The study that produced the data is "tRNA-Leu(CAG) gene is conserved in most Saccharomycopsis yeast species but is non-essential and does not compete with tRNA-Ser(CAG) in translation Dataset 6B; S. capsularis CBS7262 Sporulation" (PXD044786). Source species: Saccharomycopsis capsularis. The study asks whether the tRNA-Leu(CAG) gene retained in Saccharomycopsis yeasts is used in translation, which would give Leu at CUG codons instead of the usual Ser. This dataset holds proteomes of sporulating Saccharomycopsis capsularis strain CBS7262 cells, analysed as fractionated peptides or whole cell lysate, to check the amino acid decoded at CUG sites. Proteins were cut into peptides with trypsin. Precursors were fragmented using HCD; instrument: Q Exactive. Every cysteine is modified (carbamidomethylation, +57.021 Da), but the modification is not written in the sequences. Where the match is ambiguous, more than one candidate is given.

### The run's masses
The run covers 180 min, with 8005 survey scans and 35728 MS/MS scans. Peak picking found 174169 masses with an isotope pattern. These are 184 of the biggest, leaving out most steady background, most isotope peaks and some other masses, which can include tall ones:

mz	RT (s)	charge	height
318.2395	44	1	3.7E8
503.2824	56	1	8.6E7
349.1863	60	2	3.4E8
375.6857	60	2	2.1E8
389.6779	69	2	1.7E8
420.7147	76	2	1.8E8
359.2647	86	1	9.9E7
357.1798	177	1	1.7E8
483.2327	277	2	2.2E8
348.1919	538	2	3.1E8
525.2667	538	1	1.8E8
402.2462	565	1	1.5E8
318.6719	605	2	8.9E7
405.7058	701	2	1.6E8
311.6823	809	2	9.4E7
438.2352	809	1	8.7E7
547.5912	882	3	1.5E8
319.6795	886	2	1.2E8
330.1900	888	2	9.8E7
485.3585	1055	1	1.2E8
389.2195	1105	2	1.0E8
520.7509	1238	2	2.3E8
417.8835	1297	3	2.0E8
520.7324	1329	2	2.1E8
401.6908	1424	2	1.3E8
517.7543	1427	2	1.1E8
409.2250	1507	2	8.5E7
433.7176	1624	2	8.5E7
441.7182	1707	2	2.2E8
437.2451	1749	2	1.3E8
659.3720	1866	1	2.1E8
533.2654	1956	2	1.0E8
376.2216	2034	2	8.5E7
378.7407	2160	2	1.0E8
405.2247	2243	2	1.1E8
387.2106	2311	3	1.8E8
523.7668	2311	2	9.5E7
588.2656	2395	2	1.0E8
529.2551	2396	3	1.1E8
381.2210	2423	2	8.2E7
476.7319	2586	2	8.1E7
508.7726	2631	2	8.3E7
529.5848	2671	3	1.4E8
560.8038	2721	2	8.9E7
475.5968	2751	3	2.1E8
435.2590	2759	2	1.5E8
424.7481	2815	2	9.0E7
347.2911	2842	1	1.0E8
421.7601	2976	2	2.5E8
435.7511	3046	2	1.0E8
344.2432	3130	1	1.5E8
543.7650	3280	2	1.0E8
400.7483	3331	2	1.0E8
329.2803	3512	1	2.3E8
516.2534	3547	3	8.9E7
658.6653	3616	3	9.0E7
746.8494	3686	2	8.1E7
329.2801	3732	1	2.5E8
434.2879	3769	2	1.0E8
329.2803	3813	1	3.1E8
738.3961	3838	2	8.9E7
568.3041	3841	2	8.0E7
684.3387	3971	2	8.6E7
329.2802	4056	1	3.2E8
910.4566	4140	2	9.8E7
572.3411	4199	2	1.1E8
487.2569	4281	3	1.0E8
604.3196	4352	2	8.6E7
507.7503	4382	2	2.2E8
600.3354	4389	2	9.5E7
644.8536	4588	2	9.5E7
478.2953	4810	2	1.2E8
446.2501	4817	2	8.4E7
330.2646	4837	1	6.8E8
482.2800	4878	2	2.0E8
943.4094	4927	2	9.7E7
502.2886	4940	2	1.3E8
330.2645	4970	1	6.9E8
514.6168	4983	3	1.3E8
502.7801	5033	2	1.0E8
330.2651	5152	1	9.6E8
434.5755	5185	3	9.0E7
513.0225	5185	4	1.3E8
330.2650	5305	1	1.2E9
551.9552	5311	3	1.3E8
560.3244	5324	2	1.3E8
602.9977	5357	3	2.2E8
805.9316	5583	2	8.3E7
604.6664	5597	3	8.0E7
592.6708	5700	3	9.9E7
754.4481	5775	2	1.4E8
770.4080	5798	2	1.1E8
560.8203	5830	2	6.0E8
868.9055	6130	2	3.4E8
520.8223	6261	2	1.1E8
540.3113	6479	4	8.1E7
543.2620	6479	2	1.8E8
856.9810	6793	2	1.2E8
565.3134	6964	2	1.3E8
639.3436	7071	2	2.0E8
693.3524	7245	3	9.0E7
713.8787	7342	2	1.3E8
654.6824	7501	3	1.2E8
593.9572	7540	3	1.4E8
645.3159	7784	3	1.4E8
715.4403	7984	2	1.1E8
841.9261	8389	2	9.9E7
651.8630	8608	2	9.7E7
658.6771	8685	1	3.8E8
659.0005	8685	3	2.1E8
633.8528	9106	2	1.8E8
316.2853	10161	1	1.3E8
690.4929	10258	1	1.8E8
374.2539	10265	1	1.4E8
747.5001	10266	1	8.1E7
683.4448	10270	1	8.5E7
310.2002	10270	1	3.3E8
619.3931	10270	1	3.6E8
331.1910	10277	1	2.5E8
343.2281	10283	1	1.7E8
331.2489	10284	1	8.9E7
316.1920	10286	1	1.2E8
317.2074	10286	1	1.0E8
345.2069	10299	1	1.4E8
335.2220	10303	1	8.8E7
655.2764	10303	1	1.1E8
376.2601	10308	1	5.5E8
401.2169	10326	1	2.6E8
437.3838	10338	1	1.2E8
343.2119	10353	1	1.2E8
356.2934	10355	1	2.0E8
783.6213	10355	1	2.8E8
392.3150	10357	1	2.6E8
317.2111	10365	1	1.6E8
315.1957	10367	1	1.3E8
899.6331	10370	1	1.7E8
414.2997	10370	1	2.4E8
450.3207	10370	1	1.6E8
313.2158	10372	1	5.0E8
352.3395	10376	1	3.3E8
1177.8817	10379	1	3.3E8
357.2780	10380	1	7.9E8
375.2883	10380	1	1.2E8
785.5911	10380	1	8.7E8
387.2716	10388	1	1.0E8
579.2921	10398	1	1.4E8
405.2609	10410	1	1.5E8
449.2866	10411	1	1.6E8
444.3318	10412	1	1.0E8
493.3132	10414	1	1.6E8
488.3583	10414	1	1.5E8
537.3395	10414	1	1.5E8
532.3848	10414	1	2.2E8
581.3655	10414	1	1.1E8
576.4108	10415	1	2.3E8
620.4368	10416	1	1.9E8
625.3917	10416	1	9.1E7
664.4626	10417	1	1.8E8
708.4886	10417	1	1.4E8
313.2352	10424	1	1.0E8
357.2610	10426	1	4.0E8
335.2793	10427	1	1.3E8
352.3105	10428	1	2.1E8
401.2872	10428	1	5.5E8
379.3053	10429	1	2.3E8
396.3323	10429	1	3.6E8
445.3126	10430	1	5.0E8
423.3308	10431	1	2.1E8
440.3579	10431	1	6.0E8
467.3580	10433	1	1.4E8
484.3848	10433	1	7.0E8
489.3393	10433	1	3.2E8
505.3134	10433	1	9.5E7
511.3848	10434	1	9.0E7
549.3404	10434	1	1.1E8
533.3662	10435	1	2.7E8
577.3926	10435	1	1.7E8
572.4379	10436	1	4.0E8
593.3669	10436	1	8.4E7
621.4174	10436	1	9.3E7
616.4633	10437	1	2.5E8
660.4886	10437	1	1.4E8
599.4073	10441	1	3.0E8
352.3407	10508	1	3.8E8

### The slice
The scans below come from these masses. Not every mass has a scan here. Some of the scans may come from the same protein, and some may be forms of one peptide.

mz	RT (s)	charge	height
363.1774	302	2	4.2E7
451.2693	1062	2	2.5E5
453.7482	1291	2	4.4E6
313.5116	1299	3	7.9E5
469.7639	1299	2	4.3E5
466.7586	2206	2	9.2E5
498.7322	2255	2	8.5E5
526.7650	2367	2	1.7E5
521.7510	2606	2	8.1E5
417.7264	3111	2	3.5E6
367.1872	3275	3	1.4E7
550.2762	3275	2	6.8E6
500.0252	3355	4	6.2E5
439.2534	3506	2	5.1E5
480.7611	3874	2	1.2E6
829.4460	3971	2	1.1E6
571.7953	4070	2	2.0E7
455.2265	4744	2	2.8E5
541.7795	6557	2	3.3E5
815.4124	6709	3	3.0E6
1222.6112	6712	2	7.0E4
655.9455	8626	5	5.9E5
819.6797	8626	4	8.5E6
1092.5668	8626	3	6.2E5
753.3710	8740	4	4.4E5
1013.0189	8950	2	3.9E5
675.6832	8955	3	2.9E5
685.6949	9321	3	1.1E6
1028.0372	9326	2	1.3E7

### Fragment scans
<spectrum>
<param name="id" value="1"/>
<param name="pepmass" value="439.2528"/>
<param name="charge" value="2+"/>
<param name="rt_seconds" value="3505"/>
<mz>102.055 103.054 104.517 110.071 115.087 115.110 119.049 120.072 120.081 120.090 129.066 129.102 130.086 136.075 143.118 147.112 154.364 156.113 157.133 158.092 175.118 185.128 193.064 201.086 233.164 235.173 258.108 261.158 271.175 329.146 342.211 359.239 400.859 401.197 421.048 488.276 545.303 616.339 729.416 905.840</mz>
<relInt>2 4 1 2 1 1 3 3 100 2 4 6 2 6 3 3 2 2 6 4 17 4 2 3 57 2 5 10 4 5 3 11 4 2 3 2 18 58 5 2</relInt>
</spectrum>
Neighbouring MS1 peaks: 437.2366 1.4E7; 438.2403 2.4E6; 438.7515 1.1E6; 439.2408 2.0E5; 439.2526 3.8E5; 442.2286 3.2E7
Annotation:
imm. F: 120.081
y6: 616.339
a2: 233.164
y5: 545.303
y1: 175.118
y3: 359.239
b2: 261.158
LA-28 internal: 157.133
y7: 729.416
AGE internal: 258.108
AGEA internal: 329.146
LA internal: 185.128
y2-17: 271.175
AG internal: 129.066
y1-17: 158.092
y3-17: 342.211
EA internal: 201.086
y4: 488.276
imm. E: 102.055
Peptide call: FLAGEALR via the M+1 peak [confident]
Protein: Cytochrome b5 heme-binding domain-containing protein (DASC09_027020, A0AAV5QLF2, Saccharomycopsis crataegensis)

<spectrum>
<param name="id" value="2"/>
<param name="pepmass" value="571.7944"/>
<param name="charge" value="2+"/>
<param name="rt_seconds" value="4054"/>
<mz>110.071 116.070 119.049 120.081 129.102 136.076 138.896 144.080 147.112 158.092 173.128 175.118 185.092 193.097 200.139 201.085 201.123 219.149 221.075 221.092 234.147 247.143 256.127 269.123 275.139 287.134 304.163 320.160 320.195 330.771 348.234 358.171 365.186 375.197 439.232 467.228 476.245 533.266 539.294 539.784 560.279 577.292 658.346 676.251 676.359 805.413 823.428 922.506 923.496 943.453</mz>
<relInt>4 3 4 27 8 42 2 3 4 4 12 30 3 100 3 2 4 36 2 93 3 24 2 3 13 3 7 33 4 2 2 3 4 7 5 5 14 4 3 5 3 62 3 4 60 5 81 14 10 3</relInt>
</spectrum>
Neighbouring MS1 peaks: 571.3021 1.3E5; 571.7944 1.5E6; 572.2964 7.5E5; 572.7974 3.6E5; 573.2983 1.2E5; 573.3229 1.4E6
Annotation:
a2: 193.097
b2: 221.092
y7: 823.428
y5: 577.292
y6: 676.359
imm. Y: 136.076
VF-28 internal: 219.149
b3: 320.160
y1: 175.118
imm. F: 120.081
VF internal: 247.143
y4: 476.245
VT-28 internal: 173.128
y2: 304.163
y3: 375.197
b4: 467.228
y7-18: 805.413
a4: 439.232
VT internal: 201.123
y1-17: 158.092
y2-17: 287.134
y6-18: 658.346
y3-17: 358.171
AE internal: 201.085
Peptide call: GYVFVTTAER [confident]
Protein: Actin (act1, Q9P3W8, Saccharomycopsis capsularis)

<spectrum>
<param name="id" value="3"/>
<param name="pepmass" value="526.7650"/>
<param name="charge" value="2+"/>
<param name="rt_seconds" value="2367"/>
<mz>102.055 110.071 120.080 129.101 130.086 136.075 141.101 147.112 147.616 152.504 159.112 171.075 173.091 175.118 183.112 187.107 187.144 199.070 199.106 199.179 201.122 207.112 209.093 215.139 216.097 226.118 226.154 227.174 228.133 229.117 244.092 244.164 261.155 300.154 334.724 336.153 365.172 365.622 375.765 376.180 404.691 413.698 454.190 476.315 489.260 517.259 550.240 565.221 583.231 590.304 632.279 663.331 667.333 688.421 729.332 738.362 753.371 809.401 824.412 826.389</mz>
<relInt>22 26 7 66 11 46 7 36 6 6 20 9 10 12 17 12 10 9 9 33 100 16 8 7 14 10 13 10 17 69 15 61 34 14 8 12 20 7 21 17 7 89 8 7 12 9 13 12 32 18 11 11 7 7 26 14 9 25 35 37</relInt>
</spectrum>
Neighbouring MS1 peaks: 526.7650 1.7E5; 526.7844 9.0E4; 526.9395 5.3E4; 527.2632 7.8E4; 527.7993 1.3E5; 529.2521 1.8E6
Annotation:
a2: 201.122
b2: 229.117
y1-18: 129.101
imm. Y: 136.075
y1: 147.112
y7: 824.412
y2: 261.155
imm. E: 102.055
y5: 590.304
y3: 376.180
b3: 300.154
AYT internal: 336.153
y4: 489.260
y1-17: 130.086
y6: 753.371
Peptide call: VEAYTLDNK [confident]
Protein: Vacuolar protein sorting-associated protein 29 (DASC09_038910, A0AAV5QPC5, Saccharomycopsis crataegensis)

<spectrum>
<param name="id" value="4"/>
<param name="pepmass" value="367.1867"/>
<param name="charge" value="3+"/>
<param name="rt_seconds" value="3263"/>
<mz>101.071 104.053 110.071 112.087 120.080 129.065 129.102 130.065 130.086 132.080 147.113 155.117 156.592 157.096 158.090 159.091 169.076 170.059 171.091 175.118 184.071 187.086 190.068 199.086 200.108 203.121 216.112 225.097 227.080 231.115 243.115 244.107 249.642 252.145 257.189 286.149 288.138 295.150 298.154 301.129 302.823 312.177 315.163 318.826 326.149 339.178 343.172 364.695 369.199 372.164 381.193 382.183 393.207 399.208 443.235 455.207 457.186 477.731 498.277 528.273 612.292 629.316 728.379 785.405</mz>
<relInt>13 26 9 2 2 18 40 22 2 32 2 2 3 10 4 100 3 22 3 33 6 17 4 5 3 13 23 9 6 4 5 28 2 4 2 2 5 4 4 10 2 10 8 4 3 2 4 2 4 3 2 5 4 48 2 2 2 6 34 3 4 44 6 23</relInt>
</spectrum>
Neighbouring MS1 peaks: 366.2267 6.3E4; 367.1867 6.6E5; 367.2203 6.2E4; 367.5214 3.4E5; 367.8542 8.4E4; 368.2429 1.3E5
Annotation:
imm. W: 159.091
y3: 399.208
y5: 629.316
GV-28 internal: 129.102
y4: 498.277
y1: 175.118
GW internal: 244.107
imm. M: 104.053
y7: 785.405
GW-28 internal: 216.112
b2: 129.065
a2: 101.071
VM-28 internal: 203.121
GV internal: 157.096
GWG internal: 301.129
y2: 312.177
imm. H: 110.071
SH internal: 225.097
y5^2+: 315.163
y6: 728.379
y8-17^2+: 477.731
y3-17: 382.183
GVM internal: 288.138
y7^2+: 393.207
y1-17: 158.090
y2-17: 295.150
WGV internal: 343.172
VM internal: 231.115
y5-17: 612.292
b4: 372.164
y3^2+: 200.108
y2^2+: 156.592
imm. R-17: 112.087
y4^2+: 249.642
y6^2+: 364.695
MVSH internal: 455.207
Peptide call: AGWGVMVSHR [confident]
Protein: phosphopyruvate hydratase (DASC09_020680, A0AAV5QIS0, Saccharomycopsis crataegensis)

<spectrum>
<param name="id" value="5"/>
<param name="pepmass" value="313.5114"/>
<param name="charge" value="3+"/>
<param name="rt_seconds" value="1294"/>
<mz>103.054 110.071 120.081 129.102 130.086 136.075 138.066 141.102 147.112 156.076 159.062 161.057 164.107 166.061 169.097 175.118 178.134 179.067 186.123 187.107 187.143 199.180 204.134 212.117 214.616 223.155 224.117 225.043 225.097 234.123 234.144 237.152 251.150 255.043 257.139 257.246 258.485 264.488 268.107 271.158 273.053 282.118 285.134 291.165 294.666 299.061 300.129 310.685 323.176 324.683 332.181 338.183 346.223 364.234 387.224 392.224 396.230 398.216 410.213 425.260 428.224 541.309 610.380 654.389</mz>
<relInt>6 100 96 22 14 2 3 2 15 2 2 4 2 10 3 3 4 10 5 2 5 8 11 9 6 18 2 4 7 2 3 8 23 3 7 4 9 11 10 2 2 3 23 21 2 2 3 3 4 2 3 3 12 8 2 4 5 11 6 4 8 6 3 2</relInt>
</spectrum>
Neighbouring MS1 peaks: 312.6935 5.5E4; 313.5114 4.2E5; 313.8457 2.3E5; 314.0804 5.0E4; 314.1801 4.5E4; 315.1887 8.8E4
Annotation:
imm. H: 110.071
imm. F: 120.081
HI internal: 251.150
b2: 285.134
y1-18: 129.102
y3: 291.165
HI-28 internal: 223.155
y1: 147.112
y1-17: 130.086
y7^3+: 264.488
b3: 398.216
y2: 204.134
y4: 428.224
HIL internal: 364.234
a2: 257.139
HS internal: 225.097
y5: 541.309
y4^2+: 214.616
y4-18: 410.213
y2-18: 186.123
y7^2+: 396.230
HSG internal: 282.118
LHS internal: 338.183
y7-18^2+: 387.224
y5^2+: 271.158
y2-17: 187.107
b5^2+: 324.683
y6: 654.389
Peptide call: FHILHSGK [confident]
Protein: Phosphatidylinositol transfer protein SFH5 (DASC09_014220, A0AAV5QHM1, Saccharomycopsis crataegensis)

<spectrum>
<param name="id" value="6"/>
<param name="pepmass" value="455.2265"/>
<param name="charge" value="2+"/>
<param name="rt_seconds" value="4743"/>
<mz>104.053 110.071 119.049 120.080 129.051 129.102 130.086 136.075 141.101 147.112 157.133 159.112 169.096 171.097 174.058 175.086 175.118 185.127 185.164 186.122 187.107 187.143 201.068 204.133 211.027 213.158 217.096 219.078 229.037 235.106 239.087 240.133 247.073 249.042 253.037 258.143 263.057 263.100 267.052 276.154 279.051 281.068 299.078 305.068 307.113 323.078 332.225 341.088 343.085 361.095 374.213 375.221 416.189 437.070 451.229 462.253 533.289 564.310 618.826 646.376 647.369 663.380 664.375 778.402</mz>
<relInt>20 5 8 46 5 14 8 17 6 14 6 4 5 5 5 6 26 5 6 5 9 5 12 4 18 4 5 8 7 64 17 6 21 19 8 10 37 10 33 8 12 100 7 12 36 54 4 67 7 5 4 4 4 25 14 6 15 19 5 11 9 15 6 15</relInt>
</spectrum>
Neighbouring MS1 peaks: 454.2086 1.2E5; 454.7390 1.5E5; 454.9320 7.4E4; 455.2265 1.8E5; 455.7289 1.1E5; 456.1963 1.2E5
Annotation:
imm. F: 120.080
y1: 175.118
b2: 247.073
imm. M: 104.053
y4: 564.310
y6: 778.402
y5: 663.380
y3: 451.229
a2: 219.078
Peptide call: MDVIFER [confident]
Protein: Mss51 protein (DASC09_055850, A0AAV5QU53, Saccharomycopsis crataegensis)

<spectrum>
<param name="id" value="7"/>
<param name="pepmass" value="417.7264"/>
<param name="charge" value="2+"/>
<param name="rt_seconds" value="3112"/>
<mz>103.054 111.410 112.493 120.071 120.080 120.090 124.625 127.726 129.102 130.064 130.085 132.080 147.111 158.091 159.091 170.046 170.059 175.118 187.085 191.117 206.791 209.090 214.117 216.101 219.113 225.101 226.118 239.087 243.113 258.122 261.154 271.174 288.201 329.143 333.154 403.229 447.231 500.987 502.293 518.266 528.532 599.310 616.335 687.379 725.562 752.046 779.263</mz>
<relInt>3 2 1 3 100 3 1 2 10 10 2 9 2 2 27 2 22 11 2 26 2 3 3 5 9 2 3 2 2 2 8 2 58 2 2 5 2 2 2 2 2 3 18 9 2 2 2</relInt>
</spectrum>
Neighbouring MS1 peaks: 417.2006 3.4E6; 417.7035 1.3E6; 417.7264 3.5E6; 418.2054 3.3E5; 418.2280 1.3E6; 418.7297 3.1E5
Annotation:
imm. F: 120.080
y2: 288.201
a2: 191.117
y5: 616.335
y1: 175.118
y6: 687.379
b2: 219.113
y3: 403.229
y5-17: 599.310
NV internal: 214.117
y1-17: 158.091
y2-17: 271.174
NVD internal: 329.143
b3: 333.154
y4: 502.293
Peptide call: FANVDIR [confident]
Protein: Ribosomal 40S subunit protein S16B (DASC09_007030, A0AAV5QEW7, Saccharomycopsis crataegensis)

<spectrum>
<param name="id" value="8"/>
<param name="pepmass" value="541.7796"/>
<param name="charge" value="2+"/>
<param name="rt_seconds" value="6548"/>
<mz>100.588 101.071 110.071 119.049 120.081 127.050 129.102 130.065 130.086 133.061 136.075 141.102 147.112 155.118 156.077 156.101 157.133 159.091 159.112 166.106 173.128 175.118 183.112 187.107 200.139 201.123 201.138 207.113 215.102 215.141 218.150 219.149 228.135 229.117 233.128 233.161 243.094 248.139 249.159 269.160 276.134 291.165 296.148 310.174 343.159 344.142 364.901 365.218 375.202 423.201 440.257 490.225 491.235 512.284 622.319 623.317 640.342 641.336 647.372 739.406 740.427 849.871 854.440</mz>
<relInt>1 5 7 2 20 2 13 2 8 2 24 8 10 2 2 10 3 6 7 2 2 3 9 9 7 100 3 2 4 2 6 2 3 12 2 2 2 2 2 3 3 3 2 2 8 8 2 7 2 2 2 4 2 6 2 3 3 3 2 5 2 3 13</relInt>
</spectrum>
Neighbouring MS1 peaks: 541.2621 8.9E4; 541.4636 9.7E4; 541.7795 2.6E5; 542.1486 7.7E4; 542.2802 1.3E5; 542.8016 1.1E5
Annotation:
a2: 201.123
imm. F: 120.081
y1-18: 129.102
y7: 854.440
b2: 229.117
y1: 147.112
DV-28 internal: 187.107
y1-17: 130.086
DVQ internal: 343.159
b3: 344.142
y3: 365.218
y2-18: 200.139
y4: 512.284
y2: 218.150
imm. Q: 101.071
y6: 739.406
DVQF internal: 490.225
DV internal: 215.102
y5-17: 623.317
VQ internal: 228.135
QF internal: 276.134
y5: 640.342
VQF internal: 375.202
QF-28 internal: 248.139
QFF internal: 423.201
Peptide call: DIDVQFFAK [confident]
Protein: Protein phosphatase 2A structural subunit (DASC09_000240, A0AAV5QED0, Saccharomycopsis crataegensis)

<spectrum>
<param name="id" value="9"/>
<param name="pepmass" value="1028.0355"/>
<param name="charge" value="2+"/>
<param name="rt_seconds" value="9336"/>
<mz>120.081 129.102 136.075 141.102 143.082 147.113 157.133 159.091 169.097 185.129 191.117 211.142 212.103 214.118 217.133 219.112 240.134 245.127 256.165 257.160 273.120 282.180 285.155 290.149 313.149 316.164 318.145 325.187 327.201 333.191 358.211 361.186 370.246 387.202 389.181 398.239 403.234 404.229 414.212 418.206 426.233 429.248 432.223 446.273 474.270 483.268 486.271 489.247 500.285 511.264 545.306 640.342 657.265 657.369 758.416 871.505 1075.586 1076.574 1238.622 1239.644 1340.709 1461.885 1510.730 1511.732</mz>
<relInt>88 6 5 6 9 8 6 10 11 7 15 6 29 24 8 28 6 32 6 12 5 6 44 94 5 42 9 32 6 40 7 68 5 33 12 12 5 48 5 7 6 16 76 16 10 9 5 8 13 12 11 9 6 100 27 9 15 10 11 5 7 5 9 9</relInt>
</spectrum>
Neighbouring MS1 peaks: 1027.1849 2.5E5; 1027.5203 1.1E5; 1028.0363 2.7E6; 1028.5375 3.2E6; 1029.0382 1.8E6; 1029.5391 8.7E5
Annotation:
y5: 657.369
b3: 290.149
imm. F: 120.081
b5: 432.223
b4: 361.186
a5: 404.229
IGN internal: 285.155
y2-17: 316.164
y2: 333.191
PNL internal: 325.187
PN internal: 212.103
AF internal: 219.112
y6: 758.416
y3: 446.273
y3-17: 429.248
y9: 1075.586
AF-28 internal: 191.117
PNLW internal: 511.264
b6: 545.306
imm. W: 159.091
b2: 143.082
y7: 871.505
y5-17: 640.342
y1: 147.113
AI internal: 185.129
AAI internal: 256.165
y1-18: 129.102
AI-28 internal: 157.133
LTPN internal: 426.233
GNT internal: 273.120
imm. Y: 136.075
FAAI internal: 403.234
TPN internal: 313.149
b5-18: 414.212
Peptide call: AAFAAIGNTYGFLTPNLWK [confident]
Protein: Small ribosomal subunit protein uS5 (DASC09_004760, A0AAV5QEY5, Saccharomycopsis crataegensis)

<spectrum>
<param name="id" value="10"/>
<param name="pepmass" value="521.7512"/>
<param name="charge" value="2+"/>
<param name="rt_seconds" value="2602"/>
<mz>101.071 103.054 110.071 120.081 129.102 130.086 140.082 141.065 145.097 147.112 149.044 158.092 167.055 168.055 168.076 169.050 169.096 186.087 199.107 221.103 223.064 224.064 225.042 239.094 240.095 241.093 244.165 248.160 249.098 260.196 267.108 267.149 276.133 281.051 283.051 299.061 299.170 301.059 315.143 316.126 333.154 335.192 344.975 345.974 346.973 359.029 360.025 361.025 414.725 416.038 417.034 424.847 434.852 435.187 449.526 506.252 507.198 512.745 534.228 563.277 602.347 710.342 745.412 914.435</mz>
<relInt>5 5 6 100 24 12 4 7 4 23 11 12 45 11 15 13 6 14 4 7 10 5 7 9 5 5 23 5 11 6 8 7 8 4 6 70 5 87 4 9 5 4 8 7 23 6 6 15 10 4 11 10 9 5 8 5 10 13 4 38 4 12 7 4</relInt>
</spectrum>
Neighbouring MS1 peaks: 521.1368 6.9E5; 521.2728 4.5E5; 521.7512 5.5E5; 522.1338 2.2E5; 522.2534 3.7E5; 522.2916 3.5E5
Annotation:
imm. F: 120.081
y6: 563.277
y1-18: 129.102
y1: 147.112
b2-18: 168.076
b2: 186.087
parent-18^2+: 512.745
y1-17: 130.086
a2: 158.092
y7: 710.342
b3-17: 316.126
y5: 506.252
a1: 101.071
b3: 333.154
y2: 248.160
y3: 335.192
b3-18: 315.143
y9: 914.435
Peptide call: QGFFGGNSTK [confident]
Protein: Cytochrome b5 heme-binding domain-containing protein (DASC09_027020, A0AAV5QLF2, Saccharomycopsis crataegensis)

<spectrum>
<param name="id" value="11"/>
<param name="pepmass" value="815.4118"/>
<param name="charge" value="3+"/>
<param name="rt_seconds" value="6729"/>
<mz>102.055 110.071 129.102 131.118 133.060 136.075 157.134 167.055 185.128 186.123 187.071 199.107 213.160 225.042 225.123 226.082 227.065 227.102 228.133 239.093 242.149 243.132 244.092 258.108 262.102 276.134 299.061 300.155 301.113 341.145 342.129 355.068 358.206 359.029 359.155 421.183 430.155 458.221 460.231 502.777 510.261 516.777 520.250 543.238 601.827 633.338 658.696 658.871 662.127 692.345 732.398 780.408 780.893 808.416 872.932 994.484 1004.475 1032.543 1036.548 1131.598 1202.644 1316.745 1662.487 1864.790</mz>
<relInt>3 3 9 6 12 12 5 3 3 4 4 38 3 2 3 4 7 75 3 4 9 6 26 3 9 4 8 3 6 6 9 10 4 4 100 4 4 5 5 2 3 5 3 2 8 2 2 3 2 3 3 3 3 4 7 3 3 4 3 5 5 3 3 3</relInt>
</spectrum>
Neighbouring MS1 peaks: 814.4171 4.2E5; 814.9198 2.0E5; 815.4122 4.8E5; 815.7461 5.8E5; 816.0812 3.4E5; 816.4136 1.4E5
Annotation:
y3: 359.155
PE internal: 227.102
PE-28 internal: 199.107
y2-18: 244.092
y1: 133.060
y2: 262.102
y3-17: 342.129
b12^2+: 601.827
b17^2+: 872.932
EI internal: 243.132
NEG internal: 301.113
y3-18: 341.145
y4: 458.221
b9^2+: 460.231
b10^2+: 516.777
b12: 1202.644
AI-28 internal: 157.134
b11: 1131.598
GK internal: 186.123
NEGE internal: 430.155
b10: 1032.543
PAHD internal: 421.183
b16^2+: 808.416
EG internal: 187.071
IN internal: 228.133
PAHDV internal: 520.250
imm. E: 102.055
EI-18 internal: 225.123
VI internal: 213.160
GEI internal: 300.155
imm. H: 110.071
AI internal: 185.128
Peptide call: VDGKPAHDVIVAINEGEIEVPEN [probable]
Protein: L15 (DASC09_050750, A0AAV5QS56, Saccharomycopsis crataegensis)

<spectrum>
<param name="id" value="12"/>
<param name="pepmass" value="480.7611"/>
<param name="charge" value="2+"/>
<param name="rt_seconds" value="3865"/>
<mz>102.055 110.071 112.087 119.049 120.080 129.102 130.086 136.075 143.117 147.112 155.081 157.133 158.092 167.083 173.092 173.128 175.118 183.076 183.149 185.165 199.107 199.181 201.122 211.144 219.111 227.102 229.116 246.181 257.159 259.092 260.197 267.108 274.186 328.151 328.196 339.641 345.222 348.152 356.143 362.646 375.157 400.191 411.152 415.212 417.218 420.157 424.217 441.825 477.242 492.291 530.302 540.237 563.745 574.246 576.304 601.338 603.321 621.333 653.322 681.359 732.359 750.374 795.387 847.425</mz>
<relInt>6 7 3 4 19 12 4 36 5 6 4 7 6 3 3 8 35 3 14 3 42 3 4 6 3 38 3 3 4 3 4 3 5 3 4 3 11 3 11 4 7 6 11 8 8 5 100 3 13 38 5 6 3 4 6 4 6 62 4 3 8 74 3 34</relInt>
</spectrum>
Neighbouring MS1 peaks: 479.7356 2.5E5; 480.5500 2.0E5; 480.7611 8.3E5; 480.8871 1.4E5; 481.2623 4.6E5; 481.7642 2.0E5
Annotation:
y7^2+: 424.217
y6: 750.374
y5: 621.333
PE-28 internal: 199.107
PE internal: 227.102
y4: 492.291
y1: 175.118
y7: 847.425
imm. F: 120.080
a2: 183.149
PEE internal: 356.143
y3: 345.222
y6-18: 732.359
y7-18^2+: 415.212
y5-18: 603.321
imm. E: 102.055
b2: 211.144
y1-17: 158.092
y2: 274.186
PEEFA internal: 574.246
y2-17: 257.159
y3-17: 328.196
FA internal: 219.111
EE internal: 259.092
imm. R-17: 112.087
EFA internal: 348.152
Peptide call: IPEEFAVR [confident]
Protein: Mitochondrial import inner membrane translocase subunit TIM50 (DASC09_016970, A0AAV5QID4, Saccharomycopsis crataegensis)

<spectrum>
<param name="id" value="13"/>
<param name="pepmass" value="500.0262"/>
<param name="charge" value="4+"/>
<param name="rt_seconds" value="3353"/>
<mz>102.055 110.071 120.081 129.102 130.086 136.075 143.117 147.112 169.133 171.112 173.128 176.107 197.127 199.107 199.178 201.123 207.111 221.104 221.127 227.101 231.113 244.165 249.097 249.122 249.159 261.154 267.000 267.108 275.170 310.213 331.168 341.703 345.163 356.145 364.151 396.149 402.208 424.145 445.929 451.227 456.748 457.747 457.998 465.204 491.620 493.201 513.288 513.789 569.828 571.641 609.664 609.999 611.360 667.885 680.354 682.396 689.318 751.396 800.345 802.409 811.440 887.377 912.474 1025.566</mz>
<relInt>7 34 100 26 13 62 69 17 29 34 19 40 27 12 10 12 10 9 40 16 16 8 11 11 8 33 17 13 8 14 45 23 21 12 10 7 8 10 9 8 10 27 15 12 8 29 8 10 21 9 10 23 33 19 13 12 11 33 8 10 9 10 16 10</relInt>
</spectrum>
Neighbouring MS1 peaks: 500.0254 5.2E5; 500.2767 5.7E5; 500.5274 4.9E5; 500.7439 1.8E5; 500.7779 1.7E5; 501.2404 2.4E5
Annotation:
a2: 143.117
b2: 171.112
imm. H: 110.071
y5: 611.360
PEEH internal: 493.201
y1-18: 129.102
y6^2+: 341.703
y10^2+: 569.828
y12^2+: 667.885
y1: 147.112
y8: 912.474
PVL internal: 310.213
y1-17: 130.086
PEE internal: 356.145
y6: 682.396
PEEHPV internal: 689.318
y8^2+: 456.748
y9: 1025.566
y16^3+: 609.664
y7: 811.440
y2: 244.165
y9^2+: 513.288
imm. E: 102.055
EEH internal: 396.149
Peptide call: VAPEEHPVLLTEAPRNPK [confident]
Protein: Actin (act1, Q9P3W8, Saccharomycopsis capsularis)

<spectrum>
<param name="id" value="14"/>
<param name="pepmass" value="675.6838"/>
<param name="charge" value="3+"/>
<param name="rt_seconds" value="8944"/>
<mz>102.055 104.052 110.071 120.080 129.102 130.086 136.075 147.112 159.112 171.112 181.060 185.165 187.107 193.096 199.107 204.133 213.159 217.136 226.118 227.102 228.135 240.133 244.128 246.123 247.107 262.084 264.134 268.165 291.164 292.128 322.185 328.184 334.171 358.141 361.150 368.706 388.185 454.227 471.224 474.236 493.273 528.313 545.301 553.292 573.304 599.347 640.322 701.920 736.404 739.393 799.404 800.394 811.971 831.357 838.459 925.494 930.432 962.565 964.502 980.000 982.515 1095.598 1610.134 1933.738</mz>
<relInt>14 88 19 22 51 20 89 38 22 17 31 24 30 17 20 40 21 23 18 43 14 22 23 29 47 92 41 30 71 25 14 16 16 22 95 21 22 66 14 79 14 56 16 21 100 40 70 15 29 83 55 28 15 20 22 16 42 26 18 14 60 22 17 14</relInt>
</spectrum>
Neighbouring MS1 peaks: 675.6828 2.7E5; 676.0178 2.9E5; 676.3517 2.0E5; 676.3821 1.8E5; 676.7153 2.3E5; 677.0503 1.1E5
Annotation:
b5: 573.304
b3: 361.150
b2: 262.084
imm. Y: 136.075
imm. M: 104.052
b4: 474.236
y3: 291.164
y4: 454.227
b7: 799.404
y1-18: 129.102
y2: 204.133
y1: 147.112
y2-17: 187.107
GSV internal: 244.128
y5: 553.292
y1-17: 130.086
GSV-18 internal: 226.118
imm. E: 102.055
Peptide call: NM(ox)VIVPEM(ox)IGSVIGVYSGK [confident]
Protein: Ribosomal 40S subunit protein S15 (DASC09_034360, A0AAV5QNA9, Saccharomycopsis crataegensis)

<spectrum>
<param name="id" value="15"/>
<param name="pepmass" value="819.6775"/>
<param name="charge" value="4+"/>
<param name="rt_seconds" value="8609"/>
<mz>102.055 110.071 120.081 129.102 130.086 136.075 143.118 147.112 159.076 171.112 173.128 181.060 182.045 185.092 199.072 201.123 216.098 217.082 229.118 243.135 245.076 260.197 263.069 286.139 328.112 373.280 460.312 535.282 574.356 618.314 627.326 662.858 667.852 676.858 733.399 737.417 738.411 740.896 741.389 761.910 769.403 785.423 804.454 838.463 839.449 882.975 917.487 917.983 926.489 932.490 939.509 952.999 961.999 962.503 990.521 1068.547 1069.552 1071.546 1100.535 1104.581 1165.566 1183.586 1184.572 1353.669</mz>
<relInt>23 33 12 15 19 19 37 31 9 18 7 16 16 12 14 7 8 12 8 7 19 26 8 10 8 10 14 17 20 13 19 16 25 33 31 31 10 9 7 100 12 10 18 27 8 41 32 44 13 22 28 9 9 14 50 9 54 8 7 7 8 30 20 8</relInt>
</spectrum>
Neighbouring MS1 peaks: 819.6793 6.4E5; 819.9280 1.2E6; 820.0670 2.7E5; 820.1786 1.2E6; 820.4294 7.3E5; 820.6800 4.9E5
Annotation:
b14^2+: 761.910
b9: 1069.552
b19^2+: 990.521
b17-17^2+: 917.983
b16^2+: 882.975
LG-28 internal: 143.118
b12^2+: 676.858
imm. H: 110.071
b17-18^2+: 917.487
b13^2+: 733.399
y6: 737.417
y1: 147.112
y10: 1183.586
y8: 939.509
y7: 838.463
y2: 260.197
b12-18^2+: 667.852
imm. E: 102.055
b8: 932.490
y5: 574.356
imm. Y: 136.075
DE internal: 245.076
y1-17: 130.086
b11^2+: 627.326
LG internal: 171.112
b9^2+: 535.282
y1-18: 129.102
y4: 460.312
y18^2+: 962.503
ES-18 internal: 199.072
b11-18^2+: 618.314
b17^2+: 926.489
PS internal: 185.092
ES internal: 217.082
imm. F: 120.081
GID internal: 286.139
y3: 373.280
b7: 785.423
SA internal: 159.076
b18^2+: 961.999
y9: 1068.547
b18-18^2+: 952.999
y12: 1353.669
y10-18: 1165.566
SAG internal: 216.098
ID internal: 229.118
LE internal: 243.135
SI-28 internal: 173.128
SI internal: 201.123
b21^2+: 1104.581
Peptide call: FRAPEALFHPSVLGLESAGIDETTYNSILK [confident]
Protein: Actin (act1, Q9P3W8, Saccharomycopsis capsularis)

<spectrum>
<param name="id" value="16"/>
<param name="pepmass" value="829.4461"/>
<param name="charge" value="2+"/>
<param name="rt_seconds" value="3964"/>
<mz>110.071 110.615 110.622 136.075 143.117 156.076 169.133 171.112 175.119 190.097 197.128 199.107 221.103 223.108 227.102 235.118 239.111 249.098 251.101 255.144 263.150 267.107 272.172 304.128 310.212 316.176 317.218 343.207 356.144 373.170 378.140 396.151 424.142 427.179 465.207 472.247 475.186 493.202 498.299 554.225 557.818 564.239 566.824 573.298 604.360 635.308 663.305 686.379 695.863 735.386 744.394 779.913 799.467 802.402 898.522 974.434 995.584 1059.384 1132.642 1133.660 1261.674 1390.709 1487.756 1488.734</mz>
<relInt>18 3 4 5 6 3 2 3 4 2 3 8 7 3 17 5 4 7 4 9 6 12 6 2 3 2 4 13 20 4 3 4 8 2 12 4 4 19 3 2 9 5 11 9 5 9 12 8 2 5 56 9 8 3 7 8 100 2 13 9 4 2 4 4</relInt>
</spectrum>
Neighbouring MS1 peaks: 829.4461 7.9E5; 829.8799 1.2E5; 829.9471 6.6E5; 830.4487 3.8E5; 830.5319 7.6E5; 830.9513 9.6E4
Against scan 13, the neutral mass is about 339.20 Da lighter. Shared peaks include scan 13's b2. Shifted by that mass, divided by the ion's charge: that scan's y6 to 343.207 (y3 here), y7 to 472.247 (y4 here), y9 to 686.379 (y6 here), y12^2+ to 498.299 (y9^2+ here).
Annotation:
y9: 995.584
y13^2+: 744.394
PEE internal: 356.144
PEEH internal: 493.202
imm. H: 110.071
PE internal: 227.102
y10: 1132.642
y3: 343.207
EH internal: 267.107
b6: 663.305
y10^2+: 566.824
y14^2+: 779.913
y5: 573.298
y10-18^2+: 557.818
a6: 635.308
y2-17: 255.144
y6: 686.379
y7: 799.467
PE-28 internal: 199.107
EH-18 internal: 249.098
y8: 898.522
a2: 143.117
y2: 272.172
HP internal: 235.118
y13-18^2+: 735.386
y11: 1261.674
y13: 1487.756
EH-28 internal: 239.111
y1: 175.119
EEH internal: 396.151
y4: 472.247
b2: 171.112
PV internal: 197.128
PVL internal: 310.212
EEH-18 internal: 378.140
y9^2+: 498.299
y12^2+: 695.863
y12: 1390.709
APEE internal: 427.179
PV-28 internal: 169.133
Peptide call: VAPEEHPVLLTEAPR [confident]
Protein: Actin (act1, Q9P3W8, Saccharomycopsis capsularis)

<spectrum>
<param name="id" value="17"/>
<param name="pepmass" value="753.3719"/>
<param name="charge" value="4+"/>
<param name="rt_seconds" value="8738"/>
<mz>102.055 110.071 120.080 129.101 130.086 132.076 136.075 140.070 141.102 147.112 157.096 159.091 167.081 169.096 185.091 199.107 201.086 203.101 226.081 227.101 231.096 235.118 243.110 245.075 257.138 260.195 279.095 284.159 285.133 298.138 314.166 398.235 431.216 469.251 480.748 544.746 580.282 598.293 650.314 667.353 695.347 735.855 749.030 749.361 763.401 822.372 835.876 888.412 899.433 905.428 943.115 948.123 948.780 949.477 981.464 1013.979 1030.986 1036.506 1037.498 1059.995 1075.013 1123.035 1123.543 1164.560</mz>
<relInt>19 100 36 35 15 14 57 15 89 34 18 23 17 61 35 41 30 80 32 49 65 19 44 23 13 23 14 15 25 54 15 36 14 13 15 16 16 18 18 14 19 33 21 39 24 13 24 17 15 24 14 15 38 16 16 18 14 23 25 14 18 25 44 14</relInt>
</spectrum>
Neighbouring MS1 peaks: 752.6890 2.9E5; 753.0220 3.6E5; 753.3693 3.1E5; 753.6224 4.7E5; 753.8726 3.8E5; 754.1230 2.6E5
Annotation:
imm. H: 110.071
a2: 141.102
b2: 169.096
imm. Y: 136.075
b3: 298.138
y21^2+ 13C: 1123.543
imm. F: 120.080
y1-18: 129.101
y1: 147.112
y21^2+: 1123.035
y2: 260.195
PEALFH internal: 695.347
imm. E: 102.055
y18^2+: 981.464
y26^3+: 948.123
EAL internal: 314.166
y1-17: 130.086
PSV internal: 284.159
y19^2+: 1030.986
ALFH internal: 469.251
Peptide call: APEALFHPSVLGLESAGIDETTYNSILK + a calcium ion in place of two protons (+37.947 Da) (site open) [possible]
Protein: Actin (act1, Q9P3W8, Saccharomycopsis capsularis), if the peptide is right

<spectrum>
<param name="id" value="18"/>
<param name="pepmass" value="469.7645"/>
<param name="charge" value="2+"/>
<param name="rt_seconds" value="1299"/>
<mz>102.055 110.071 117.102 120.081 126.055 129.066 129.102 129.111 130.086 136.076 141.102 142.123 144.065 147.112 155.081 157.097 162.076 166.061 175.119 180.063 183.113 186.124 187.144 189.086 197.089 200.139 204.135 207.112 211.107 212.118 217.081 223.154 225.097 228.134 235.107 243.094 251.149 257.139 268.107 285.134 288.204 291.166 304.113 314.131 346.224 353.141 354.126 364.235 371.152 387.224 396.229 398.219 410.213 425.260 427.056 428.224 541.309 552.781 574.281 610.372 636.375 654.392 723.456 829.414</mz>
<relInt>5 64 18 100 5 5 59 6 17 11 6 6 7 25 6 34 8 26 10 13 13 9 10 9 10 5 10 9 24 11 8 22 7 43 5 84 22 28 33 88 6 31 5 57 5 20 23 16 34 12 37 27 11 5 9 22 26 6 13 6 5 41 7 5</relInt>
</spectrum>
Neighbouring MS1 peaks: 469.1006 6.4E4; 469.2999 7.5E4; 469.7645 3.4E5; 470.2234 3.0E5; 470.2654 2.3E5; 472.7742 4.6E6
Same neutral mass as scan 5, in a different charge state and at about the same time. The peaks in common include that scan's b3, y1, y2, y3, y4, y5, y6 and y7^2+.
Annotation:
imm. F: 120.081
b2: 285.134
imm. H: 110.071
y1-18: 129.102
y6: 654.392
y7^2+: 396.229
y3: 291.166
a2: 257.139
b3: 398.219
y5: 541.309
y1: 147.112
y4: 428.224
HI-28 internal: 223.154
HI internal: 251.149
y1-17: 130.086
HIL internal: 364.235
y7-18^2+: 387.224
y4-18: 410.213
y2: 204.135
y2-18: 186.124
HS internal: 225.097
Peptide call: FHILHSGK [confident]
Protein: Phosphatidylinositol transfer protein SFH5 (DASC09_014220, A0AAV5QHM1, Saccharomycopsis crataegensis)

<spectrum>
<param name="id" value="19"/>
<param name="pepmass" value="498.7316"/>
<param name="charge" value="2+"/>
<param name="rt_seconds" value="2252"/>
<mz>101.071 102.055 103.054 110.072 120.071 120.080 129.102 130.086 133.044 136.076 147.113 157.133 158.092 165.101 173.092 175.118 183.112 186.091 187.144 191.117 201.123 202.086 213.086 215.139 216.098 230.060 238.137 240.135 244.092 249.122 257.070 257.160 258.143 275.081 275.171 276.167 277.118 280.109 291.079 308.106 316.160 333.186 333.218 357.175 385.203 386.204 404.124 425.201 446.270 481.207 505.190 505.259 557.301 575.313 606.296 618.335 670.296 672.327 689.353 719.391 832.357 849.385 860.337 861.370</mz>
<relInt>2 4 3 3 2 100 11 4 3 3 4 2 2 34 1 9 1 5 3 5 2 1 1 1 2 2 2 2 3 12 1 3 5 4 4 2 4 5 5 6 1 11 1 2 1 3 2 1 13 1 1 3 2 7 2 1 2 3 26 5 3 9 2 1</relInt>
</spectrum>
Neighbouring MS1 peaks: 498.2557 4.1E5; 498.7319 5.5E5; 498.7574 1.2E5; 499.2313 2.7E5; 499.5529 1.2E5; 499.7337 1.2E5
Annotation:
imm. F: 120.080
y6: 689.353
y4: 446.270
y3: 333.186
y1: 175.118
y7: 849.385
y5: 575.313
b2: 308.106
a2: 280.109
imm. E: 102.055
CN internal: 275.081
y6-17: 672.327
y7-17: 832.357
imm. C(cam): 133.044
NE internal: 244.092
y5-18: 557.301
y1-17: 158.092
y2: 276.167
NEL internal: 357.175
CNE internal: 404.124
NE-28 internal: 216.098
y3-17: 316.160
y7^2+: 425.201
Peptide call: FCNELGTR [confident]
Protein: Cytochrome b5 heme-binding domain-containing protein (DASC09_027020, A0AAV5QLF2, Saccharomycopsis crataegensis)

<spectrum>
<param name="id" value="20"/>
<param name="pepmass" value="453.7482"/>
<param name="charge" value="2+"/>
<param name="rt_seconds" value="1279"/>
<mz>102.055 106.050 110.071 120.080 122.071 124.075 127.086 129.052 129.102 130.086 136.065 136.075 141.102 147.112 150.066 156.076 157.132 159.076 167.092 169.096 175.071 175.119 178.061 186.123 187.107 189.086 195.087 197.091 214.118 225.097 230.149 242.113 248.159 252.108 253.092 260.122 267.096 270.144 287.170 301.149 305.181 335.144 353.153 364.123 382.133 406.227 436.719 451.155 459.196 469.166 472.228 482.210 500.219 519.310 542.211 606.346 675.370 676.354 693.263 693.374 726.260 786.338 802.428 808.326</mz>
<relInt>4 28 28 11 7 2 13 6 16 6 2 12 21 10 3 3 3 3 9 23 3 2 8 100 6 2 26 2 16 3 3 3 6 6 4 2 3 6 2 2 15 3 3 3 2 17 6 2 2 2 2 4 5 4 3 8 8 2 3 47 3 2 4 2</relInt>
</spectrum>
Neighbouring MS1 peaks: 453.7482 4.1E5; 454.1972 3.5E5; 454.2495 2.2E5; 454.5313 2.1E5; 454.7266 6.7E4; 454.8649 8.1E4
Annotation:
a2: 186.123
y7: 693.374
VS-18 internal: 169.096
y4: 406.227
y1-18: 129.102
b2: 214.118
y3: 305.181
y1: 147.112
y6: 606.346
y7-18: 675.370
y1-17: 130.086
y2: 248.159
VS internal: 187.107
y5: 519.310
TGT-18 internal: 242.113
SS internal: 175.071
y2-18: 230.149
TG internal: 159.076
b2-17: 197.091
b3: 301.149
y3-18: 287.170
TGT internal: 260.122
y7-17: 676.354
Peptide call: NVSSLTGTK [confident]
Protein: Prohibitin (DASC09_060330, A0AAV5QVF0, Saccharomycopsis crataegensis)

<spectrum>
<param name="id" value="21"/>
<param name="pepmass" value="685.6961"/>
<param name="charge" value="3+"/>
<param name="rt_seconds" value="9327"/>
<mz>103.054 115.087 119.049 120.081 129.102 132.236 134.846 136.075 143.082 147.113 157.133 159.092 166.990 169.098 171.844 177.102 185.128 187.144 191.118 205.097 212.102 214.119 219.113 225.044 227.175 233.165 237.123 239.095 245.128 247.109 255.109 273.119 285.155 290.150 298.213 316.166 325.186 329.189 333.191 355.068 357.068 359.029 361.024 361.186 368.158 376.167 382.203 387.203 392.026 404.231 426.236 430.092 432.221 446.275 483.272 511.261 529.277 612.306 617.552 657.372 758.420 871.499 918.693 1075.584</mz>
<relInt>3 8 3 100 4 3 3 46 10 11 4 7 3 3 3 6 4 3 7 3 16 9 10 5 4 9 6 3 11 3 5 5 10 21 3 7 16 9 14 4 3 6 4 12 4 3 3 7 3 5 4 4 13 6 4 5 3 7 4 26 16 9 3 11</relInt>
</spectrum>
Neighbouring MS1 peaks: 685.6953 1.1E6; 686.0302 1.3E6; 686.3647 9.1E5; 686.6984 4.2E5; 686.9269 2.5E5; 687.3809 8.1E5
Same neutral mass as scan 9, at another charge and at about the same time. The peaks in common include that scan's b5, y1, y2, y3, y5, y6, y7 and y9.
Annotation:
imm. F: 120.081
imm. Y: 136.075
y5: 657.372
b3: 290.150
y6: 758.420
PN internal: 212.102
PNL internal: 325.186
y2: 333.191
b5: 432.221
b4: 361.186
y1: 147.113
y9: 1075.584
AF internal: 219.113
b2: 143.082
IGN internal: 285.155
y5^2+: 329.189
y7: 871.499
a2: 115.087
imm. W: 159.092
y2-17: 316.166
AF-28 internal: 191.118
y3: 446.275
GF-28 internal: 177.102
a5: 404.231
GNT internal: 273.119
GNT-18 internal: 255.109
y1-18: 129.102
LTPN internal: 426.236
AI-28 internal: 157.133
YGF internal: 368.158
AI internal: 185.128
GF internal: 205.097
Peptide call: AAFAAIGNTYGFLTPNLWK [confident]
Protein: Small ribosomal subunit protein uS5 (DASC09_004760, A0AAV5QEY5, Saccharomycopsis crataegensis)

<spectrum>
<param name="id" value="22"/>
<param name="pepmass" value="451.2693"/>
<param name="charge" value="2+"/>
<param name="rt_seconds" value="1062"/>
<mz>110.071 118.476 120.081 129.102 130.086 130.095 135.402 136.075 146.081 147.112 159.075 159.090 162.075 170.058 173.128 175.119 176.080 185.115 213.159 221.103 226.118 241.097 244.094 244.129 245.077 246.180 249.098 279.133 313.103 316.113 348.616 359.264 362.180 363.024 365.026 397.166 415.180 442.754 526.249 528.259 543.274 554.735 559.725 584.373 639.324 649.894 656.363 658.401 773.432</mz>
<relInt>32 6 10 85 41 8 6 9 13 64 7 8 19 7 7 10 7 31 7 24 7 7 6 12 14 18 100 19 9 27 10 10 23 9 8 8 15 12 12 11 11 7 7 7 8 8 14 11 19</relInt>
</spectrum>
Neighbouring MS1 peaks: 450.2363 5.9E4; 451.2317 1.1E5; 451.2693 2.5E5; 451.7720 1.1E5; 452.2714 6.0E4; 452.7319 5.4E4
Annotation: none
Peptide call: none found

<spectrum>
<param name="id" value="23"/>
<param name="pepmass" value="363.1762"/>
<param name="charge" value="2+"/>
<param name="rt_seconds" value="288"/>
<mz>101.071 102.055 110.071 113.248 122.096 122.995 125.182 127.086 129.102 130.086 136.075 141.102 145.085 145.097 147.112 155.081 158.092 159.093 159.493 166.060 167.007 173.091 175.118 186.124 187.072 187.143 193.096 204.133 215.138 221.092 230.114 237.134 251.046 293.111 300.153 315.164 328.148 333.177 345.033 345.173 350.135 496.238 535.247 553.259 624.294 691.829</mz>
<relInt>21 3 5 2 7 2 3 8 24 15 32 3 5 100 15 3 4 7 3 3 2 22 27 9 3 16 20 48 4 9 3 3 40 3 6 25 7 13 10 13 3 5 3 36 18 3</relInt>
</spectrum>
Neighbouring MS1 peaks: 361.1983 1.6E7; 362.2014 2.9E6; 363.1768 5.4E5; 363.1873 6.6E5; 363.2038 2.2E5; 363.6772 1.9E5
Annotation:
a2: 145.097
y2: 204.133
y5: 553.259
imm. Y: 136.075
y3-18: 315.164
y1-18: 129.102
b2: 173.091
GY-28 internal: 193.096
y6: 624.294
y1: 147.112
y1-17: 130.086
y3: 333.177
y2-18: 186.124
GY internal: 221.092
y4: 496.238
b2-18: 155.081
imm. E: 102.055
GYE internal: 350.135
YE internal: 293.111
b3: 230.114
EG internal: 187.072
y5-18: 535.247
Peptide call: TAGYEGK [confident]
Protein: phosphopyruvate hydratase (DASC09_020680, A0AAV5QIS0, Saccharomycopsis crataegensis)

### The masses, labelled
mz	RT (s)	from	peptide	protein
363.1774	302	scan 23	TAGYEGK	phosphopyruvate hydratase (A0AAV5QIS0)
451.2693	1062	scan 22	not assigned	-
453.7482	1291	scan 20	NVSSLTGTK	Prohibitin (A0AAV5QVF0)
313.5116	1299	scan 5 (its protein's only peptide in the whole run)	FHILHSGK	Phosphatidylinositol transfer protein SFH5 (A0AAV5QHM1) (rests on one peptide)
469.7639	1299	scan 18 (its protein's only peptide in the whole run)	FHILHSGK	Phosphatidylinositol transfer protein SFH5 (A0AAV5QHM1) (rests on one peptide)
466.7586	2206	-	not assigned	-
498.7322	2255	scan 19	FCNELGTR	Cytochrome b5 heme-binding domain-containing protein (A0AAV5QLF2)
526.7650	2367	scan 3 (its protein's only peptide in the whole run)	VEAYTLDNK	Vacuolar protein sorting-associated protein 29 (A0AAV5QPC5) (rests on one peptide)
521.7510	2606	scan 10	QGFFGGNSTK	Cytochrome b5 heme-binding domain-containing protein (A0AAV5QLF2)
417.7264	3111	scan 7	FANVDIR	Ribosomal 40S subunit protein S16B (A0AAV5QEW7)
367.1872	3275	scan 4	AGWGVMVSHR	phosphopyruvate hydratase (A0AAV5QIS0)
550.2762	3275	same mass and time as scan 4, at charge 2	AGWGVMVSHR	phosphopyruvate hydratase (A0AAV5QIS0)
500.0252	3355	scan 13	VAPEEHPVLLTEAPRNPK	act1
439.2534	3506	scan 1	FLAGEALR via the M+1 peak	Cytochrome b5 heme-binding domain-containing protein (A0AAV5QLF2)
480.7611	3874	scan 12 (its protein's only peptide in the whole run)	IPEEFAVR	Mitochondrial import inner membrane translocase subunit TIM50 (A0AAV5QID4) (rests on one peptide)
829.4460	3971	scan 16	VAPEEHPVLLTEAPR	act1
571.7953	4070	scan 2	GYVFVTTAER	act1
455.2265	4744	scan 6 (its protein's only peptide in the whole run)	MDVIFER	Mss51 protein (A0AAV5QU53) (rests on one peptide)
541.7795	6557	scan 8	DIDVQFFAK	Protein phosphatase 2A structural subunit (A0AAV5QED0)
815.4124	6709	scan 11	VDGKPAHDVIVAINEGEIEVPEN	L15 (A0AAV5QS56)
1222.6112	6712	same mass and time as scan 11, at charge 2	VDGKPAHDVIVAINEGEIEVPEN	L15 (A0AAV5QS56)
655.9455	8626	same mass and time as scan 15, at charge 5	FRAPEALFHPSVLGLESAGIDETTYNSILK	act1
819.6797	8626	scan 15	FRAPEALFHPSVLGLESAGIDETTYNSILK	act1
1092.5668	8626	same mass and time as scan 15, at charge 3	FRAPEALFHPSVLGLESAGIDETTYNSILK	act1
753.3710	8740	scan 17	APEALFHPSVLGLESAGIDETTYNSILK, carrying a calcium ion in place of two protons (+37.947 Da) at an undetermined site (only a guess)	act1, if the peptide is right
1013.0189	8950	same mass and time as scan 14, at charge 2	NM(ox)VIVPEM(ox)IGSVIGVYSGK	Ribosomal 40S subunit protein S15 (A0AAV5QNA9)
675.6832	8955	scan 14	NM(ox)VIVPEM(ox)IGSVIGVYSGK	Ribosomal 40S subunit protein S15 (A0AAV5QNA9)
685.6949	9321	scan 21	AAFAAIGNTYGFLTPNLWK	Small ribosomal subunit protein uS5 (A0AAV5QEY5)
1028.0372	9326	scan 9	AAFAAIGNTYGFLTPNLWK	Small ribosomal subunit protein uS5 (A0AAV5QEY5)

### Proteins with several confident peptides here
- Scans 1, 10 and 19: 3 peptides of Cytochrome b5 heme-binding domain-containing protein (DASC09_027020, A0AAV5QLF2, Saccharomycopsis crataegensis). These scans cover residues 44-53, 276-283 and 297-304 of its 662 residues.
- Scans 2, 13, 15 and 16: 4 peptides of Actin (act1, Q9P3W8, Saccharomycopsis capsularis). These scans cover residues 64-81, 165-174 and 223-252 of its 326 residues. Scan 17 may belong here too.
- Scans 4 and 23: 2 peptides of phosphopyruvate hydratase (DASC09_020680, A0AAV5QIS0, Saccharomycopsis crataegensis). These scans cover residues 234-240 and 365-374 of its 436 residues.